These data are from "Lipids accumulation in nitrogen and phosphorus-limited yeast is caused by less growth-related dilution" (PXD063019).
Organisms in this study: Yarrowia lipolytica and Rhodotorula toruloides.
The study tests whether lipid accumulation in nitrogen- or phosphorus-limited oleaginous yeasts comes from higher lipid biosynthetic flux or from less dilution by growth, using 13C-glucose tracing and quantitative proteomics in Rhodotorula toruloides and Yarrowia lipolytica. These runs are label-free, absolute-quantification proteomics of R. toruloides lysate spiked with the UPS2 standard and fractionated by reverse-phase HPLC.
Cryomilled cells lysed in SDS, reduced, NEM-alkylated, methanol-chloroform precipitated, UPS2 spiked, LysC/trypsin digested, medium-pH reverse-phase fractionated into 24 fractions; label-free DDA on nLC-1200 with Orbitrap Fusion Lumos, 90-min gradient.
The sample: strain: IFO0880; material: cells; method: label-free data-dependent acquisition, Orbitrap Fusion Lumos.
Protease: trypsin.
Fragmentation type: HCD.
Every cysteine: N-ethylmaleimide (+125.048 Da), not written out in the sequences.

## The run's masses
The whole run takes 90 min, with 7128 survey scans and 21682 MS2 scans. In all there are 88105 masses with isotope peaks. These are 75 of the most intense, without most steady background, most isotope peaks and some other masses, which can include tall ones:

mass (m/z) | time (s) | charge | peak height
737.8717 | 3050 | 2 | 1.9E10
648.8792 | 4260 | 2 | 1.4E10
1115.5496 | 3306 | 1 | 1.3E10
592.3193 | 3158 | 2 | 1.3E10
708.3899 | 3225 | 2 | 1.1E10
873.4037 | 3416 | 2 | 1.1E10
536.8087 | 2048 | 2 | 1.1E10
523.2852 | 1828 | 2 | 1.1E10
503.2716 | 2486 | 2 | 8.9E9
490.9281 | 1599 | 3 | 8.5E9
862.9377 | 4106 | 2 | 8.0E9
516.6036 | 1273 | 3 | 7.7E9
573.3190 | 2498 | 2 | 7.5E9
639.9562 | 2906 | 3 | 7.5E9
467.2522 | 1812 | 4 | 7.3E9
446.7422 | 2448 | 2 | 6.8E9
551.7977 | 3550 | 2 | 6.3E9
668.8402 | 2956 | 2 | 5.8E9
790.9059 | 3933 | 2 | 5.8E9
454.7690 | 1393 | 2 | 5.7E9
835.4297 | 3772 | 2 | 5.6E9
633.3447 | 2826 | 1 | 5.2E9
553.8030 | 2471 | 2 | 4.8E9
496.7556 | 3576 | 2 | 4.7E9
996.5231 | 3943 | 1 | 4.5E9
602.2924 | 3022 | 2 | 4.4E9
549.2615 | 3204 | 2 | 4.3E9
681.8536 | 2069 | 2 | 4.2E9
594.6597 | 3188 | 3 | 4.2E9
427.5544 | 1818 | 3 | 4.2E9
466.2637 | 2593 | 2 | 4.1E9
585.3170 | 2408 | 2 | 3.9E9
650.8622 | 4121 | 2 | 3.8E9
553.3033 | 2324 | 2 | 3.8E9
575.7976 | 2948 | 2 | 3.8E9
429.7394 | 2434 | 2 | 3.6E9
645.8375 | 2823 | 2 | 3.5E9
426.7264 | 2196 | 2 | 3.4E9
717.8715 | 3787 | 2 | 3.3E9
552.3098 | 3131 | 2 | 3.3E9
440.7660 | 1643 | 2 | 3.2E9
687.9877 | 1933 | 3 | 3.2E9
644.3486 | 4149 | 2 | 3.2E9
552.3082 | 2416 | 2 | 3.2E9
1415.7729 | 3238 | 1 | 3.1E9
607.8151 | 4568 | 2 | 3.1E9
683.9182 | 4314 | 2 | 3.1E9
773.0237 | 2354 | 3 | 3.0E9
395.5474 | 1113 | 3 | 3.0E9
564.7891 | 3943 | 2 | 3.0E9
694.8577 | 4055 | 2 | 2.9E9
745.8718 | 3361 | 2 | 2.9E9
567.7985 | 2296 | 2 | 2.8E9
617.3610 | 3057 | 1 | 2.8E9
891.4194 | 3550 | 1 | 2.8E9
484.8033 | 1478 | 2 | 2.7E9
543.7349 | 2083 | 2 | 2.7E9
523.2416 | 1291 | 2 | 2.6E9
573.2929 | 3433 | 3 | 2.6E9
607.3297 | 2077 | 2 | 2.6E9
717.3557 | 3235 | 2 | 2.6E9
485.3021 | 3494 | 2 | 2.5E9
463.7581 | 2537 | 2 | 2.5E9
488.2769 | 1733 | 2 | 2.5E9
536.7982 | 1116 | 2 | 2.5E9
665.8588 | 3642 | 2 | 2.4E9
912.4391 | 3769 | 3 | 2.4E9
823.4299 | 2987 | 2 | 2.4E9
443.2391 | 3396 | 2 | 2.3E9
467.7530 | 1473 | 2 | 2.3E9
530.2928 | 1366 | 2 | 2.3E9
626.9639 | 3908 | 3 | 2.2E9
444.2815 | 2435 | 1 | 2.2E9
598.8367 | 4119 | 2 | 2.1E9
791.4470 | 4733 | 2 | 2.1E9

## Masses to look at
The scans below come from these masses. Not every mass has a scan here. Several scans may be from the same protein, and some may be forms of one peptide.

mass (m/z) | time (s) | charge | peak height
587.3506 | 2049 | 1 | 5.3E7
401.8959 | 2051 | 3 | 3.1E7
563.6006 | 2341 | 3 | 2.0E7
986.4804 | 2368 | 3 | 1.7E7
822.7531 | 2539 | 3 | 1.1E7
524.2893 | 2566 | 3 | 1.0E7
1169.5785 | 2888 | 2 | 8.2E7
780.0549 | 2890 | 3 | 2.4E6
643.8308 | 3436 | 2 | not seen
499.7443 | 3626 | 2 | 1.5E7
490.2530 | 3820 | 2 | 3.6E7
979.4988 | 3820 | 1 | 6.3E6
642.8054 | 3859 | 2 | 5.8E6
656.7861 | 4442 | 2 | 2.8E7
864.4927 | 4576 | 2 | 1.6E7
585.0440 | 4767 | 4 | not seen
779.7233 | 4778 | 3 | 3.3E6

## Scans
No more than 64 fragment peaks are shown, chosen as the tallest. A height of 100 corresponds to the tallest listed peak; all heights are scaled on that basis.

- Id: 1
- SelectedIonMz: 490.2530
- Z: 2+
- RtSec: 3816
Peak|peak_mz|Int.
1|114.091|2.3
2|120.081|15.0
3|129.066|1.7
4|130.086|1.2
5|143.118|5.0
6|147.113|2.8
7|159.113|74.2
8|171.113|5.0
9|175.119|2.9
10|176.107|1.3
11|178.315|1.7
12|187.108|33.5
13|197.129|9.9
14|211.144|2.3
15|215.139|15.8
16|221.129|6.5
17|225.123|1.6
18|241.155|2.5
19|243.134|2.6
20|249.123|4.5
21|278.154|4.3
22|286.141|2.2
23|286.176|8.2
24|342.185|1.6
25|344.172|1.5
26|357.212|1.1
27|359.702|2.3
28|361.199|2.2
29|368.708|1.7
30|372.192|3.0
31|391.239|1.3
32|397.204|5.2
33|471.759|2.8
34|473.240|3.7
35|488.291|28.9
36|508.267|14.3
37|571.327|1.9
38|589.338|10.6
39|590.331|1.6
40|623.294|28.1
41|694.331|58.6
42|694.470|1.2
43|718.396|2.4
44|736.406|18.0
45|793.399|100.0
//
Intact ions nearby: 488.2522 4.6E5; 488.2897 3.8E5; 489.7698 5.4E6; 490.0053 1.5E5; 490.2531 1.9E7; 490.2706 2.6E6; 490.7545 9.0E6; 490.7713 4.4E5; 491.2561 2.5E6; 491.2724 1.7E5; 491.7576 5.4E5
Assignments: y1+ 175.119 | y2+ 361.199 | y3+ 508.267 | y4+ 623.294 | y5+ 694.331 | y6+ 793.399 | y6++ 397.204 | b2+ 187.108 | b3+ 286.176 | b4+ 357.212 | y2-NH3+ 344.172 | a2+ 159.113 | internal-VA-CO 143.118 | internal-VA 171.113 | internal-VAD 286.141 | F immonium 120.081
Best match: SVVADFWR
P(correct): 99%
Close rivals: nothing close
From: RNA pol II accessory factor, Cdc73 family-domain containing protein (FGENESH: predicted gene_15.227, A0A0K3CRG5)

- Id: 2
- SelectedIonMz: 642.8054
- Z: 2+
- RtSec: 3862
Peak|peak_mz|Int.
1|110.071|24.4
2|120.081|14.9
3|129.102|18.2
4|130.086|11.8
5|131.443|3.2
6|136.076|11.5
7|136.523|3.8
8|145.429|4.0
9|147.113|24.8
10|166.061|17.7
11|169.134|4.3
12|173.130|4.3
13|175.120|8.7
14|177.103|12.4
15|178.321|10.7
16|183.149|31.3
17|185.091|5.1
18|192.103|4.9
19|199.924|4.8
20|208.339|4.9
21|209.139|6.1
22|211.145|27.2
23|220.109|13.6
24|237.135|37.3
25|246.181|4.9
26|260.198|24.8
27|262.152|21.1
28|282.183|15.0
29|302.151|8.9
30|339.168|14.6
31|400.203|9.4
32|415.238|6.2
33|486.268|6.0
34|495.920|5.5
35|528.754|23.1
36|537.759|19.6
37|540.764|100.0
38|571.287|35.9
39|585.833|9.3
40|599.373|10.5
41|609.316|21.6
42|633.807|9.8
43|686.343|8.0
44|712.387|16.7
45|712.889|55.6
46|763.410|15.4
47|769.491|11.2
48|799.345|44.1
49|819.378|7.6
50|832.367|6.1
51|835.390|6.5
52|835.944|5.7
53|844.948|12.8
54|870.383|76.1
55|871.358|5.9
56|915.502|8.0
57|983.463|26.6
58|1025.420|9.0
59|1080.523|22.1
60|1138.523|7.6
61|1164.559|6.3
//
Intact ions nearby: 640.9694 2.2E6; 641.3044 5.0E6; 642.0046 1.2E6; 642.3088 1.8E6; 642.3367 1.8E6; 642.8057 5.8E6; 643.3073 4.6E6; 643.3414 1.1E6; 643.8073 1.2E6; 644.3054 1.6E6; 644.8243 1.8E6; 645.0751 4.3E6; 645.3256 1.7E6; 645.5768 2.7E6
Assignments: y1+ 175.120 | y2+ 262.152 | y5+ 571.287 | y6+ 799.345 | y7+ 870.383 | y8+ 983.463 | y9+ 1080.523 | y9++ 540.764 | b3+ 302.151 | b4+ 415.238 | b5+ 486.268 | a2+ 177.103 | prec-H2O++ 633.807 | internal-PLA 282.183 | F immonium 120.081
Best match: GFPLACPPDSR
P(correct): 99%
Close rivals: nothing close
From: BY PROTMAP: gi|472586237|gb|EMS23765.1| glycosyltransferase family 90 protein [Rhodosporidium toruloides NP11] gi|647397677|emb|CDR40913.1| RHTO0S05e08724g1_1 [Rhodosporidium toruloides] (FGENESH: predicted gene_12.217, A0A0K3CSM7)

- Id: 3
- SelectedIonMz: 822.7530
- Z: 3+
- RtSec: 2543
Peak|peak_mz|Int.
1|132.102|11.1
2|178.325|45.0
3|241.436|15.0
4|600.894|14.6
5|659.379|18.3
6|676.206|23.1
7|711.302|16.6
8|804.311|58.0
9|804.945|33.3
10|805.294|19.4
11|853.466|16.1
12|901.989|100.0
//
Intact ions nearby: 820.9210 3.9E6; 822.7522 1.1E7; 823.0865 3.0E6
Assignments: y6+ 659.379 | y16++ 804.945 | y17++ 853.466 | y18++ 901.989
Best match: SSSAETTPPPPAPSSSLNVPSTARK
P(correct): 60%
Close rivals: something else 40%
From: Uncharacterized conserved protein (DUF2305)-domain containing protein (AAT19DRAFT_14308, A0A2T0ABD0), if the peptide is right

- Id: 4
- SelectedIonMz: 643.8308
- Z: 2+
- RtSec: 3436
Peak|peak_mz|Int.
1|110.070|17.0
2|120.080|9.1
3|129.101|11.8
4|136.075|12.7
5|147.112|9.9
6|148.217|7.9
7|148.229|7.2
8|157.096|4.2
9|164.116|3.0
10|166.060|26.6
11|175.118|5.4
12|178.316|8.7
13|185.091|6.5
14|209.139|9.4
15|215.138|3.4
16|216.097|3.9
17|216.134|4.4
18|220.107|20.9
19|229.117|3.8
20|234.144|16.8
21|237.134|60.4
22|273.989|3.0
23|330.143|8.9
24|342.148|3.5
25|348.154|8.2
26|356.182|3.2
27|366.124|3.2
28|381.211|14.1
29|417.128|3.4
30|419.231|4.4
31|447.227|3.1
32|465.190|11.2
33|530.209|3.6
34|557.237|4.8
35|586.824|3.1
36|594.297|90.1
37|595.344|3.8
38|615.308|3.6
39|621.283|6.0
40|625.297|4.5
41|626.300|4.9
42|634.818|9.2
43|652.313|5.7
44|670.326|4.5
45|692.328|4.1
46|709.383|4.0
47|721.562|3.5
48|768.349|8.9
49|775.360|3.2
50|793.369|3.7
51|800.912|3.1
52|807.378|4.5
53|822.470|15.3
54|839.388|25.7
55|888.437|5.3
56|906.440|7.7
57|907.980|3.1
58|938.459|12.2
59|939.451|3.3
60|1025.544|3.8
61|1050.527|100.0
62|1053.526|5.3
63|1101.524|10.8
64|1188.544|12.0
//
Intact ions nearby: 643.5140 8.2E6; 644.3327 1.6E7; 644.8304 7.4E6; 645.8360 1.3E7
Assignments: y1+ 147.112 | y2+ 234.144 | y3+ 381.211 | y5+ 595.344 | y6+ 709.383 | y7+ 822.470 | y8+ 1050.527 | y9++ 594.297 | b2+ 237.134 | b3+ 465.190 | b6+ 793.369 | b7+ 906.440 | b8+ 1053.526 | y1-H2O+ 129.101 | y2-H2O+ 216.134 | b6-H2O+ 775.360 | b7-H2O+ 888.437 | a2+ 209.139 | prec-H2O++ 634.818 | internal-TL 215.138 | internal-NT 216.097 | internal-CL 342.148 | internal-HC 366.124 | internal-CLNT 557.237 | H immonium 110.070 | F immonium 120.080
Best match: VHCLNTLFSK
P(correct): 99%
Close rivals: nothing close
From: RNA helicase (FGENESH: predicted gene_18.30, A0A0K3CR90)

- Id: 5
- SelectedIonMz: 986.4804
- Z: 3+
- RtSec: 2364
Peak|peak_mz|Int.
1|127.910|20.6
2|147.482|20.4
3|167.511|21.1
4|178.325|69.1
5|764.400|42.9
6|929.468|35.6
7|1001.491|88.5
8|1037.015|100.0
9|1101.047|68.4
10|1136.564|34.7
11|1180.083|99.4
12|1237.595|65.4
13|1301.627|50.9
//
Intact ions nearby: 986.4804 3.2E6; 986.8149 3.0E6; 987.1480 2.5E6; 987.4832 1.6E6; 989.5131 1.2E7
Assignments: y16++ 764.400 | y20++ 929.468 | y22++ 1001.491 | y23++ 1037.015 | y24++ 1101.047 | y25++ 1136.564 | y26++ 1180.083 | y27++ 1237.595 | y29++ 1301.627
Best match: LGAGGGADSAQAGSSAATPVEASSPASSVAGGRR
P(correct): 90%
Close rivals: nothing close
From: INO80 complex subunit B-like conserved region domain-containing protein (AAT19DRAFT_9367, A0A2T0A1Z0)

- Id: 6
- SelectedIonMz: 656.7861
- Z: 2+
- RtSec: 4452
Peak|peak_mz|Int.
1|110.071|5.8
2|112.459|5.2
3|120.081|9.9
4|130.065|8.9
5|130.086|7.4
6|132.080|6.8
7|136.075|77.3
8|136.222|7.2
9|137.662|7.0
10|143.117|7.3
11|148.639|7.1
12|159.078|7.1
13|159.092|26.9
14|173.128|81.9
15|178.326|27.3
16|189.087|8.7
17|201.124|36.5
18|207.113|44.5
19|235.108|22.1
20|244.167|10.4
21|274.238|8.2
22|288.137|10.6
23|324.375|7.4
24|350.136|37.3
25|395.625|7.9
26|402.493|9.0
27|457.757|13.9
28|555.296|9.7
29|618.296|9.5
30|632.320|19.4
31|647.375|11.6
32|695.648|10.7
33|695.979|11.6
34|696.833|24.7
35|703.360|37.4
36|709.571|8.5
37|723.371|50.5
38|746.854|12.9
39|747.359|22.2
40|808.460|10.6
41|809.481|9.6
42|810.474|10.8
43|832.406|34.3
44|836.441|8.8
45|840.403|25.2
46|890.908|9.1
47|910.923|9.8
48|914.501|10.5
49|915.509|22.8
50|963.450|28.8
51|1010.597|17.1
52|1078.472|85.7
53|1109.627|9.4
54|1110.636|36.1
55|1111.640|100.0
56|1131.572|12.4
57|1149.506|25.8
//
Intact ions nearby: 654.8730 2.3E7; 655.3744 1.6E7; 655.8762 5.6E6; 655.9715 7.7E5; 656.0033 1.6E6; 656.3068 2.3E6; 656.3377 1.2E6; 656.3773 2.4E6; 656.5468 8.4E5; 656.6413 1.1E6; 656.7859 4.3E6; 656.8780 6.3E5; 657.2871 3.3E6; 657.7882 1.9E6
Assignments: y4+ 632.320 | y5+ 703.360 | y6+ 832.406 | y7+ 963.450 | y8+ 1078.472 | y9+ 1149.506 | b2+ 235.108 | b3+ 350.136 | a2+ 207.113 | F immonium 120.081 | Y immonium 136.075
Best match: YADMEAYFFR
P(correct): 99%
Close rivals: nothing close
From: BY PROTMAP: gi|472586237|gb|EMS23765.1| glycosyltransferase family 90 protein [Rhodosporidium toruloides NP11] gi|647397677|emb|CDR40913.1| RHTO0S05e08724g1_1 [Rhodosporidium toruloides] (FGENESH: predicted gene_12.217, A0A0K3CSM7)

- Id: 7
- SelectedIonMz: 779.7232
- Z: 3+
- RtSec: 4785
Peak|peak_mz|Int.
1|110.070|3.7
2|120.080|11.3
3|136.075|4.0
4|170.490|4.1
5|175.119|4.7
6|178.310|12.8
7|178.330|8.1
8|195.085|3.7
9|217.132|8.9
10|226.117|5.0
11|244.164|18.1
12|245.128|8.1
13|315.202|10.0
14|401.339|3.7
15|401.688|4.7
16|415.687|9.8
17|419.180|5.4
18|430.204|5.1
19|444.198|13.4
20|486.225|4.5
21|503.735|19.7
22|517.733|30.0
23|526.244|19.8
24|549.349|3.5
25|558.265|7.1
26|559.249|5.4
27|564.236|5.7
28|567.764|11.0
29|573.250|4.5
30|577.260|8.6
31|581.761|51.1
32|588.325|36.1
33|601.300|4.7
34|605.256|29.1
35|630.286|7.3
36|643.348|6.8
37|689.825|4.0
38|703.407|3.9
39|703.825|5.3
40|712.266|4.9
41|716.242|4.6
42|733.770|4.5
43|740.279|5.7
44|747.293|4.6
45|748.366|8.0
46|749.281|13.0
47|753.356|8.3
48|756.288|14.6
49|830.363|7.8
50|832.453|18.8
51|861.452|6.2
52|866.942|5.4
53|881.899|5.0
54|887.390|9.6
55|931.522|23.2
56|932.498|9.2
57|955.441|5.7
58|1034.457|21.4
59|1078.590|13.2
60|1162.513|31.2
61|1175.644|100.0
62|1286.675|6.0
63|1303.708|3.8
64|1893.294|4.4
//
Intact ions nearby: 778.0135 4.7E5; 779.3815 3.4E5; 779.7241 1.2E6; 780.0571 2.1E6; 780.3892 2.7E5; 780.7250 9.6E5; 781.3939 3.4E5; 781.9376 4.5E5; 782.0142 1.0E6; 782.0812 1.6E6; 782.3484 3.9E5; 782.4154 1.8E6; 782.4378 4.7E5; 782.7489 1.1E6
Assignments: y2+ 244.164 | y3+ 315.202 | y6+ 703.407 | y7+ 832.453 | y8+ 931.522 | y9+ 1078.590 | y10+ 1175.644 | y10++ 588.325 | y11+ 1303.708 | b2+ 195.085 | b4+ 419.180 | b5+ 605.256 | b7+ 830.363 | b7++ 415.687 | b8+ 887.390 | b8++ 444.198 | b9+ 1034.457 | b9++ 517.733 | b10+ 1162.513 | b10++ 581.761 | b11++ 630.286 | b12++ 703.825 | b13++ 753.356 | b15++ 881.899 | b16++ 955.441 | y11-NH3+ 1286.675 | y11-H2O++ 643.348 | b10-NH3++ 573.250 | a5+ 577.260 | internal-PF-CO 217.132 | internal-PQ 226.117 | internal-PF 245.128 | internal-PQGF 430.204 | internal-PQGFQ 558.265 | internal-PFVEQ 601.300 | internal-PFVEQF 748.366 | H immonium 110.070 | F immonium 120.080
Best match: GHSHWPQGFQPFVEQFIAPK
P(correct): 99%
Close rivals: nothing close
From: Phytanoyl-CoA dioxygenase (AAT19DRAFT_11964, A0A2T0AEV2)

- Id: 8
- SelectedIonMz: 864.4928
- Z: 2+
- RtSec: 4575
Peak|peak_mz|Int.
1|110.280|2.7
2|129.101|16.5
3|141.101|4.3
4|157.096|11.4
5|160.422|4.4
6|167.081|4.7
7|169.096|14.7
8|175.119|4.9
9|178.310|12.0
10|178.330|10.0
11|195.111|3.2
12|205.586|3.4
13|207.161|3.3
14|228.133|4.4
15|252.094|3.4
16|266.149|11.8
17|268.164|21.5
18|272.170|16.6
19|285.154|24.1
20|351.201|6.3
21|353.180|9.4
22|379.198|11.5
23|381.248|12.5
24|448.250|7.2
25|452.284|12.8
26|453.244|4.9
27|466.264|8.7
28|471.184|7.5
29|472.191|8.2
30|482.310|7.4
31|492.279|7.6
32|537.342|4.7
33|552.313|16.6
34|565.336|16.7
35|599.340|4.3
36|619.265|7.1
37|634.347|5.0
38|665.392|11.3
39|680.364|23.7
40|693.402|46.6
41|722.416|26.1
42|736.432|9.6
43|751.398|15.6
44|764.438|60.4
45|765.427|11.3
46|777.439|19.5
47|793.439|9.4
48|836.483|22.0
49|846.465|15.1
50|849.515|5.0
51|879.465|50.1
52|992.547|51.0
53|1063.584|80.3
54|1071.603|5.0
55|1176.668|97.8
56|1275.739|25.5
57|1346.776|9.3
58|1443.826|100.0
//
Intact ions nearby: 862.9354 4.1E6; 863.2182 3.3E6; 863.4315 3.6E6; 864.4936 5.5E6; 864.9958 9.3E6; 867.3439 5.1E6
Assignments: y1+ 175.119 | y2+ 272.170 | y4+ 482.310 | y6+ 693.402 | y7+ 764.438 | y8+ 879.465 | y9+ 992.547 | y10+ 1063.584 | y11+ 1176.668 | y12+ 1275.739 | y13+ 1346.776 | y14+ 1443.826 | y14++ 722.416 | b2+ 157.096 | b3+ 285.154 | b5+ 453.244 | b6+ 552.313 | b7+ 665.392 | b8+ 736.432 | b9+ 849.515 | y15-H2O++ 777.439 | a2+ 129.101 | internal-PA-CO 141.101 | internal-PA 169.096 | internal-VQ 228.133 | internal-PAV 268.164 | internal-PAVL 381.248 | internal-PAVLA 452.284
Best match: GVQPAVLALDAPNPLPR
P(correct): 99%
Close rivals: nothing close
From: tRNA (uracil-O(2)-)-methyltransferase (FGENESH: predicted gene_5.300, A0A0K3CAW9)

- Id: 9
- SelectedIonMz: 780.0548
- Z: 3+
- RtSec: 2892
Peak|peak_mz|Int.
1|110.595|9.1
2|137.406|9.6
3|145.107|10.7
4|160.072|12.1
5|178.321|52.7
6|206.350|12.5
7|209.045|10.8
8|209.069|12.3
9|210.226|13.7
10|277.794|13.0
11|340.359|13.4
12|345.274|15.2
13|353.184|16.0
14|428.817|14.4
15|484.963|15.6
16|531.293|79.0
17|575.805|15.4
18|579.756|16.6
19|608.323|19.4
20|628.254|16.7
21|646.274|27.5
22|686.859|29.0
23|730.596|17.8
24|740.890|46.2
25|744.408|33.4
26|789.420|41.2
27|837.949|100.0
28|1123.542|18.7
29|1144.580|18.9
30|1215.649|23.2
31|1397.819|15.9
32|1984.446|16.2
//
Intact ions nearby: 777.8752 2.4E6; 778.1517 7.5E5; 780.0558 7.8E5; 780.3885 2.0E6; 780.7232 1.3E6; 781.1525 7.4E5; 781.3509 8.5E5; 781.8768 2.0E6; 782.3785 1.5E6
Assignments: y5+ 531.293 | y7+ 744.408 | y12+ 1215.649 | y12++ 608.323 | y15++ 740.890 | y16++ 789.420 | y17++ 837.949 | b12+ 1123.542 | b7-H2O+ 646.274 | internal-PAPS 353.184
Best match: SSSAETTPPPPAPSSSLNVPSTAR
P(correct): 90%
Close rivals: nothing close
From: Uncharacterized conserved protein (DUF2305)-domain containing protein (AAT19DRAFT_14308, A0A2T0ABD0)

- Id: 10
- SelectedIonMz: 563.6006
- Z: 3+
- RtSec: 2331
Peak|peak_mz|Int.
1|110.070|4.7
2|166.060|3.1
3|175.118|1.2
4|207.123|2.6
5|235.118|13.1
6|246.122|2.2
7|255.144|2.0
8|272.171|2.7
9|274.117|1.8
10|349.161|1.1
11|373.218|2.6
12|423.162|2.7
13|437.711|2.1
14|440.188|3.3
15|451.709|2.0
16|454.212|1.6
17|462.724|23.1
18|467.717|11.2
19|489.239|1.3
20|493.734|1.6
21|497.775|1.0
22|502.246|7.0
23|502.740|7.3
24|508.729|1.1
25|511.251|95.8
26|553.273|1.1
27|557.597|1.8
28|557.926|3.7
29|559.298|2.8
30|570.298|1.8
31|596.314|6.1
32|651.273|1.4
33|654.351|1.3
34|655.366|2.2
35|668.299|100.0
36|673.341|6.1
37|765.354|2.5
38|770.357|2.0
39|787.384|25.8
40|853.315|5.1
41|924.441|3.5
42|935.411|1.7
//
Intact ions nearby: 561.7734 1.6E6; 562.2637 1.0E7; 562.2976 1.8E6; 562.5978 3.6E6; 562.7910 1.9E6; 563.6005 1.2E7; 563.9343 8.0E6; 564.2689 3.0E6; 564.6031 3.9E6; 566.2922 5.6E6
Assignments: y1+ 175.118 | y2+ 272.171 | y3+ 373.218 | y4+ 559.298 | y5+ 673.341 | y6+ 787.384 | y7+ 924.441 | y7++ 462.724 | y8++ 511.251 | b4+ 440.188 | b5+ 553.273 | b6+ 668.299 | b7+ 765.354 | b8++ 451.709 | b9++ 508.729 | y2-NH3+ 255.144 | y6-NH3+ 770.357 | y7-NH3++ 454.212 | y8-H2O++ 502.246 | y8-NH3++ 502.740 | b4-NH3+ 423.162 | b6-NH3+ 651.273 | prec-H2O+++ 557.597 | prec-NH3+++ 557.926 | internal-PH-CO 207.123 | internal-PH 235.118 | internal-PHN 349.161 | H immonium 110.070
Best match: RN[Ammonia-loss]GELDPHNNWTPR
P(correct): 70%
Close rivals: something else 30%
From: Phytanoyl-CoA dioxygenase (AAT19DRAFT_11964, A0A2T0AEV2), if the peptide is right

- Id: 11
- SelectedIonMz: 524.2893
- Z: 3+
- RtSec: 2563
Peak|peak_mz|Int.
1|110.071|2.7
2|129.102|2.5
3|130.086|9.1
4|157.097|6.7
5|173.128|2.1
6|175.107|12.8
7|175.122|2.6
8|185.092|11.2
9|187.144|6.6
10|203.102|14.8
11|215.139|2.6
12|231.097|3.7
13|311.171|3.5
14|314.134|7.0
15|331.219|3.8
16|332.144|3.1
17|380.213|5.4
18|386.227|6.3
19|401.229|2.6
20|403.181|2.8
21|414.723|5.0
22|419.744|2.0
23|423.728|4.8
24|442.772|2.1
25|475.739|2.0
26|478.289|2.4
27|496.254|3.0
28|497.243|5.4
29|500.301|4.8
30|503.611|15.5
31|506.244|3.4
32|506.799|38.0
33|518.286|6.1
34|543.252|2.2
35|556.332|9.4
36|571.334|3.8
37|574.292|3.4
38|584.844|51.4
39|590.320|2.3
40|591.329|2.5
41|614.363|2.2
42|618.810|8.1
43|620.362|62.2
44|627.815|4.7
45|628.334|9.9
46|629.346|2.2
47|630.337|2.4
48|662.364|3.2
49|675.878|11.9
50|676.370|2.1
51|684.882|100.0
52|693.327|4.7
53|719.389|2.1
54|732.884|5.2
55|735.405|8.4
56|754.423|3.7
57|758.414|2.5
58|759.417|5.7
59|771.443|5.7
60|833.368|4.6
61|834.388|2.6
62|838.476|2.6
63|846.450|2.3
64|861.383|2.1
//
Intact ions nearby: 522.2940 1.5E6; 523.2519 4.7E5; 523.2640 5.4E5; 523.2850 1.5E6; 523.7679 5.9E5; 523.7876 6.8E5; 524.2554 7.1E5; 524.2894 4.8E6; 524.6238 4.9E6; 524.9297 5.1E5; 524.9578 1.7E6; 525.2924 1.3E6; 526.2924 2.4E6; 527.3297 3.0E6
Assignments: y2+ 331.219 | y6+ 771.443 | y6++ 386.227 | y7++ 442.772 | y8++ 478.289 | y9++ 506.799 | y10++ 556.332 | y11++ 584.844 | y12++ 620.362 | y13++ 684.882 | y14++ 735.405 | b2+ 203.102 | b3+ 332.144 | b4+ 403.181 | y6-NH3+ 754.423 | y13-H2O++ 675.878 | y13-NH3++ 676.370 | b2-H2O+ 185.092 | b3-H2O+ 314.134 | a2+ 175.107 | prec-H2O+++ 518.286 | internal-GV-CO 129.102 | internal-GV 157.097 | internal-IT-CO 187.144 | internal-IT 215.139 | internal-TE 231.097
Best match: TTEAGVGAIPITERR
P(correct): 99%
Close rivals: nothing close
From: RNA pol II accessory factor, Cdc73 family-domain containing protein (FGENESH: predicted gene_15.227, A0A0K3CRG5)

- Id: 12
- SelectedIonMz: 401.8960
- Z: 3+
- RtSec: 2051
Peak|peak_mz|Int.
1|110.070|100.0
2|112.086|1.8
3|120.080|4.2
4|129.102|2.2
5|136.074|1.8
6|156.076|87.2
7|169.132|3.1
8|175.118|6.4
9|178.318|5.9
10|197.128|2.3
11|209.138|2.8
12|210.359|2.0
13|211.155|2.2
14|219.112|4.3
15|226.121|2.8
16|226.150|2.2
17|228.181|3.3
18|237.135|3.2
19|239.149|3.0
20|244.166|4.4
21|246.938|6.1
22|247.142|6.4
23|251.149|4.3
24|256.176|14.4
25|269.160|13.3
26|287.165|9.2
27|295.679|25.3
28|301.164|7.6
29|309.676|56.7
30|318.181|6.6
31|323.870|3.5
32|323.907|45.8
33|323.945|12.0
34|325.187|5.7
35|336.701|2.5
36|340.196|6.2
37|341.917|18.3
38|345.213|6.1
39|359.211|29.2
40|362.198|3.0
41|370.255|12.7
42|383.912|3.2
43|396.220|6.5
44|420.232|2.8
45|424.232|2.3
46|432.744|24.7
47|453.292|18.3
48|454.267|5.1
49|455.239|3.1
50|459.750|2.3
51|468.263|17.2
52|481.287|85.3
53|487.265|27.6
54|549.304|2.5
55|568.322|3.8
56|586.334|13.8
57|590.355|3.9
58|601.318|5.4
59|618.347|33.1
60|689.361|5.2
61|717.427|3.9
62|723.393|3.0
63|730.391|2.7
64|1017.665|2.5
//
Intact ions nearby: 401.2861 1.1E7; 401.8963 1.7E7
Assignments: y1+ 156.076 | y2+ 269.160 | y3+ 340.196 | y4+ 487.265 | y5+ 586.334 | y6+ 723.393 | y6++ 362.198 | b2+ 256.176 | b4+ 481.287 | b5+ 618.347 | b5++ 309.676 | b6++ 359.211 | b7++ 432.744 | b8++ 468.263 | y2-H2O+ 251.149 | b2-NH3+ 239.149 | b2-NH3++ 120.080 | b5-NH3+ 601.318 | b5-NH3++ 301.164 | b7-NH3++ 424.232 | b8-NH3++ 459.750 | a2+ 228.181 | a4+ 453.292 | a5+ 590.355 | prec-NH3+++ 396.220 | internal-VP-CO 169.132 | internal-VP 197.128 | internal-HV-CO 209.138 | internal-FA 219.112 | internal-HV 237.135 | internal-VF 247.142 | internal-VFA 318.181 | internal-VPQ 325.187 | internal-HVFA 455.239 | H immonium 110.070 | R-NH3 immonium 112.086
Best match: RVPQHVFALH
P(correct): 99%
Close rivals: nothing close
From: Uncharacterized conserved protein (DUF2305)-domain containing protein (AAT19DRAFT_14308, A0A2T0ABD0)

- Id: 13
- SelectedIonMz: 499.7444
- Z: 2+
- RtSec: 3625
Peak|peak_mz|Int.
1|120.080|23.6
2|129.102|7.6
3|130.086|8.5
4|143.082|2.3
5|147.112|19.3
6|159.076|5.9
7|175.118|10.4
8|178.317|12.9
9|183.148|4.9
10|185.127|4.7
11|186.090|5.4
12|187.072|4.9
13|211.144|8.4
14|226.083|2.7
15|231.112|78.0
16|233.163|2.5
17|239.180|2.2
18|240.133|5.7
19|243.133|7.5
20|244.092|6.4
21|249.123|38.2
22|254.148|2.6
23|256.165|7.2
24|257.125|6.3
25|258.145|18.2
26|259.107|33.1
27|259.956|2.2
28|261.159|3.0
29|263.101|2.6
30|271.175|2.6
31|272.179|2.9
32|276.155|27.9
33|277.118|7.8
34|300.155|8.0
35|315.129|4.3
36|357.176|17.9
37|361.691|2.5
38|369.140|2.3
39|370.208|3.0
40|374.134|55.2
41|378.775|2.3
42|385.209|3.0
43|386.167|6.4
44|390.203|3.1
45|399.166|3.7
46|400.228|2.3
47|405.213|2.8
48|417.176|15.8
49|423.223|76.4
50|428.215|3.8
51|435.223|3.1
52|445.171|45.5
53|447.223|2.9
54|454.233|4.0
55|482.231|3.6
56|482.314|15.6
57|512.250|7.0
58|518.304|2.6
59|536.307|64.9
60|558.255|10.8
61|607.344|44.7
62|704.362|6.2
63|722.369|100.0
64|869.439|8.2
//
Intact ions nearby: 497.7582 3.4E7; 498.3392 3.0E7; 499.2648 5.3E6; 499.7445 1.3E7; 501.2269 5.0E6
Assignments: y1+ 147.112 | y2+ 276.155 | y3+ 423.223 | y4+ 536.307 | y5+ 607.344 | y6+ 722.369 | y6++ 361.691 | y7+ 869.439 | y7++ 435.223 | b2+ 277.118 | y1-H2O+ 129.102 | y1-NH3+ 130.086 | y2-H2O+ 258.145 | y3-H2O+ 405.213 | y6-H2O+ 704.362 | b2-H2O+ 259.107 | b3-H2O+ 374.134 | b4-H2O+ 445.171 | b5-H2O+ 558.255 | a2+ 249.123 | internal-DA-CO 159.076 | internal-AL 185.127 | internal-DA 187.072 | internal-LF-CO 233.163 | internal-LF 261.159 | internal-FD 263.101 | internal-DAL 300.155 | internal-LFE 390.203 | internal-FDAL 447.223 | F immonium 120.080
Best match: EFDALFEK
P(correct): 99%
Close rivals: nothing close
From: Uncharacterized protein (FGENESH: predicted gene_1.249, A0A0K3C6B4)

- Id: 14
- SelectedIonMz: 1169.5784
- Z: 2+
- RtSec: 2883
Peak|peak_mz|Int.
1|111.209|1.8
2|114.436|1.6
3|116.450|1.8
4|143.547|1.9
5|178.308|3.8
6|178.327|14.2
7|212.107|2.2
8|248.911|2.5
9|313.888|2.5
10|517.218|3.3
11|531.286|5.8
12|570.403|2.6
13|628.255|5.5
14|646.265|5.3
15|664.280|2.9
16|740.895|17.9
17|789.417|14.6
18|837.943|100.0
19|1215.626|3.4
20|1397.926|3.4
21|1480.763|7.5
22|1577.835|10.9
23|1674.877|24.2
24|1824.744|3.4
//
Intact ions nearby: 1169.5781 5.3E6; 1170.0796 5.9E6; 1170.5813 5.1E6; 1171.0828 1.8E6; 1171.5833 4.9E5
The same neutral mass as scan 9, in a different charge state and at about the same time. The peaks in common include that scan's y5+, y12+, y15++, y16++ and y17++.
Assignments: y5+ 531.286 | y12+ 1215.626 | y15+ 1480.763 | y15++ 740.895 | y16+ 1577.835 | y16++ 789.417 | y17+ 1674.877 | y17++ 837.943 | b7+ 664.280 | b7-H2O+ 646.265
Best match: SSSAETTPPPPAPSSSLNVPSTAR
P(correct): 60%
Close rivals: something else 40%
From: Uncharacterized conserved protein (DUF2305)-domain containing protein (AAT19DRAFT_14308, A0A2T0ABD0), if the peptide is right

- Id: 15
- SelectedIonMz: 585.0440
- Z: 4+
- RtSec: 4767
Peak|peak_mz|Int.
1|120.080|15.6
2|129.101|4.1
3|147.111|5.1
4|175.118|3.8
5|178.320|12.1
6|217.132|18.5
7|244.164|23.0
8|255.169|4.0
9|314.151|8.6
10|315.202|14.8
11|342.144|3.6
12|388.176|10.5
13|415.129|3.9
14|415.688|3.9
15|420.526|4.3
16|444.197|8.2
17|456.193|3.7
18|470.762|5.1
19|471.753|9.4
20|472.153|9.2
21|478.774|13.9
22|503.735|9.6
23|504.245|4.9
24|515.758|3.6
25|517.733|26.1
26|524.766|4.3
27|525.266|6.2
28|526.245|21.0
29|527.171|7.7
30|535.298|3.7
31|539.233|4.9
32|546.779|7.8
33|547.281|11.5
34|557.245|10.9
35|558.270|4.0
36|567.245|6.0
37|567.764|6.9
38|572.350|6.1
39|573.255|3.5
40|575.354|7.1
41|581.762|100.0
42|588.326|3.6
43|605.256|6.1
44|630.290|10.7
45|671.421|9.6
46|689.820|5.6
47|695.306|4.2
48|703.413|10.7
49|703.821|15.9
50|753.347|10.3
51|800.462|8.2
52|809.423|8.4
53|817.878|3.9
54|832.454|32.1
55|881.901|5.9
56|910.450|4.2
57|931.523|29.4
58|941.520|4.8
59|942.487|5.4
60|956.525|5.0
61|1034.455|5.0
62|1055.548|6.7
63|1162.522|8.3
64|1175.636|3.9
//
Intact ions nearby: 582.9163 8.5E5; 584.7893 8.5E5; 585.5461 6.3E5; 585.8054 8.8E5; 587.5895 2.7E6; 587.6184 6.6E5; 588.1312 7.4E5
The same neutral mass as scan 7, at another charge and at about the same time. Shared peaks include scan 7's b15++, y2+, y3+, y6+, y7+, y8+, y10+ and y10++.
Assignments: y1+ 147.111 | y2+ 244.164 | y3+ 315.202 | y5+ 575.354 | y6+ 703.413 | y7+ 832.454 | y8+ 931.523 | y10+ 1175.636 | y10++ 588.326 | b5+ 605.256 | b7++ 415.688 | b8++ 444.197 | b9+ 1034.455 | b9++ 517.733 | b10+ 1162.522 | b10++ 581.762 | b10+++ 388.176 | b11++ 630.290 | b11+++ 420.526 | b12++ 703.821 | b13++ 753.347 | b14++ 817.878 | b15++ 881.901 | y1-H2O+ 129.101 | y14-H2O++ 809.423 | b12-NH3++ 695.306 | internal-FVEQ 504.245 | F immonium 120.080
Best match: GHSHWPQGFQPFVEQFIAPK
P(correct): 99%
Close rivals: nothing close
From: Phytanoyl-CoA dioxygenase (AAT19DRAFT_11964, A0A2T0AEV2)

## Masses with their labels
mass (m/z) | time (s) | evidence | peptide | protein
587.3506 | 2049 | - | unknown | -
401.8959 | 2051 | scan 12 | RVPQHVFALH | Uncharacterized conserved protein (DUF2305)-domain containing protein (A0A2T0ABD0)
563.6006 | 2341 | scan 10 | RN[Ammonia-loss]GELDPHNNWTPR (uncertain) | Phytanoyl-CoA dioxygenase (A0A2T0AEV2), if the peptide is right
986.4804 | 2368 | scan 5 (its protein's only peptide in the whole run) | LGAGGGADSAQAGSSAATPVEASSPASSVAGGRR | INO80 complex subunit B-like conserved region domain-containing protein (A0A2T0A1Z0) (rests on one peptide)
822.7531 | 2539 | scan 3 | SSSAETTPPPPAPSSSLNVPSTARK (uncertain) | Uncharacterized conserved protein (DUF2305)-domain containing protein (A0A2T0ABD0), if the peptide is right
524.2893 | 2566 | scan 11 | TTEAGVGAIPITERR | RNA pol II accessory factor, Cdc73 family-domain containing protein (A0A0K3CRG5)
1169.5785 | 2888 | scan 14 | SSSAETTPPPPAPSSSLNVPSTAR (uncertain) | Uncharacterized conserved protein (DUF2305)-domain containing protein (A0A2T0ABD0), if the peptide is right
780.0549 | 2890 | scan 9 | SSSAETTPPPPAPSSSLNVPSTAR | Uncharacterized conserved protein (DUF2305)-domain containing protein (A0A2T0ABD0)
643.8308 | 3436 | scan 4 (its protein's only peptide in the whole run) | VHCLNTLFSK | RNA helicase (A0A0K3CR90) (rests on one peptide)
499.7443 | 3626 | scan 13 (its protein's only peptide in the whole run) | EFDALFEK | Uncharacterized protein (A0A0K3C6B4) (rests on one peptide)
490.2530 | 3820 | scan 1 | SVVADFWR | RNA pol II accessory factor, Cdc73 family-domain containing protein (A0A0K3CRG5)
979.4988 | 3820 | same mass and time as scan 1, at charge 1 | SVVADFWR | RNA pol II accessory factor, Cdc73 family-domain containing protein (A0A0K3CRG5)
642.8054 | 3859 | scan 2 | GFPLACPPDSR | BY PROTMAP: gi|472586237|gb|EMS23765.1| glycosyltransferase family 90 protein [Rhodosporidium toruloides NP11] gi|647397677|emb|CDR40913.1| RHTO0S05e08724g1_1 [Rhodosporidium toruloides] (A0A0K3CSM7)
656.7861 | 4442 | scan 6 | YADMEAYFFR | BY PROTMAP: gi|472586237|gb|EMS23765.1| glycosyltransferase family 90 protein [Rhodosporidium toruloides NP11] gi|647397677|emb|CDR40913.1| RHTO0S05e08724g1_1 [Rhodosporidium toruloides] (A0A0K3CSM7)
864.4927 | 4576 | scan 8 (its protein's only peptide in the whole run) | GVQPAVLALDAPNPLPR | tRNA (uracil-O(2)-)-methyltransferase (A0A0K3CAW9) (rests on one peptide)
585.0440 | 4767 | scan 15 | GHSHWPQGFQPFVEQFIAPK | Phytanoyl-CoA dioxygenase (A0A2T0AEV2)
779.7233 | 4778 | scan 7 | GHSHWPQGFQPFVEQFIAPK | Phytanoyl-CoA dioxygenase (A0A2T0AEV2)

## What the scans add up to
- Scans 1 and 11: 2 peptides of RNA pol II accessory factor, Cdc73 family-domain containing protein (FGENESH: predicted gene_15.227, A0A0K3CRG5). These scans cover residues 93-107 and 430-437 of its 452 residues.
- Scans 2 and 6: 2 peptides of BY PROTMAP: gi|472586237|gb|EMS23765.1| glycosyltransferase family 90 protein [Rhodosporidium toruloides NP11] gi|647397677|emb|CDR40913.1| RHTO0S05e08724g1_1 [Rhodosporidium toruloides] (FGENESH: predicted gene_12.217, A0A0K3CSM7). These scans cover residues 422-432 and 726-735 of its 758 residues.
- Scans 9 and 12: 2 peptides of Uncharacterized conserved protein (DUF2305)-domain containing protein (AAT19DRAFT_14308, A0A2T0ABD0). These scans cover residues 17-40 and 265-274 of its 455 residues. Scans 3 and 14 may belong here too.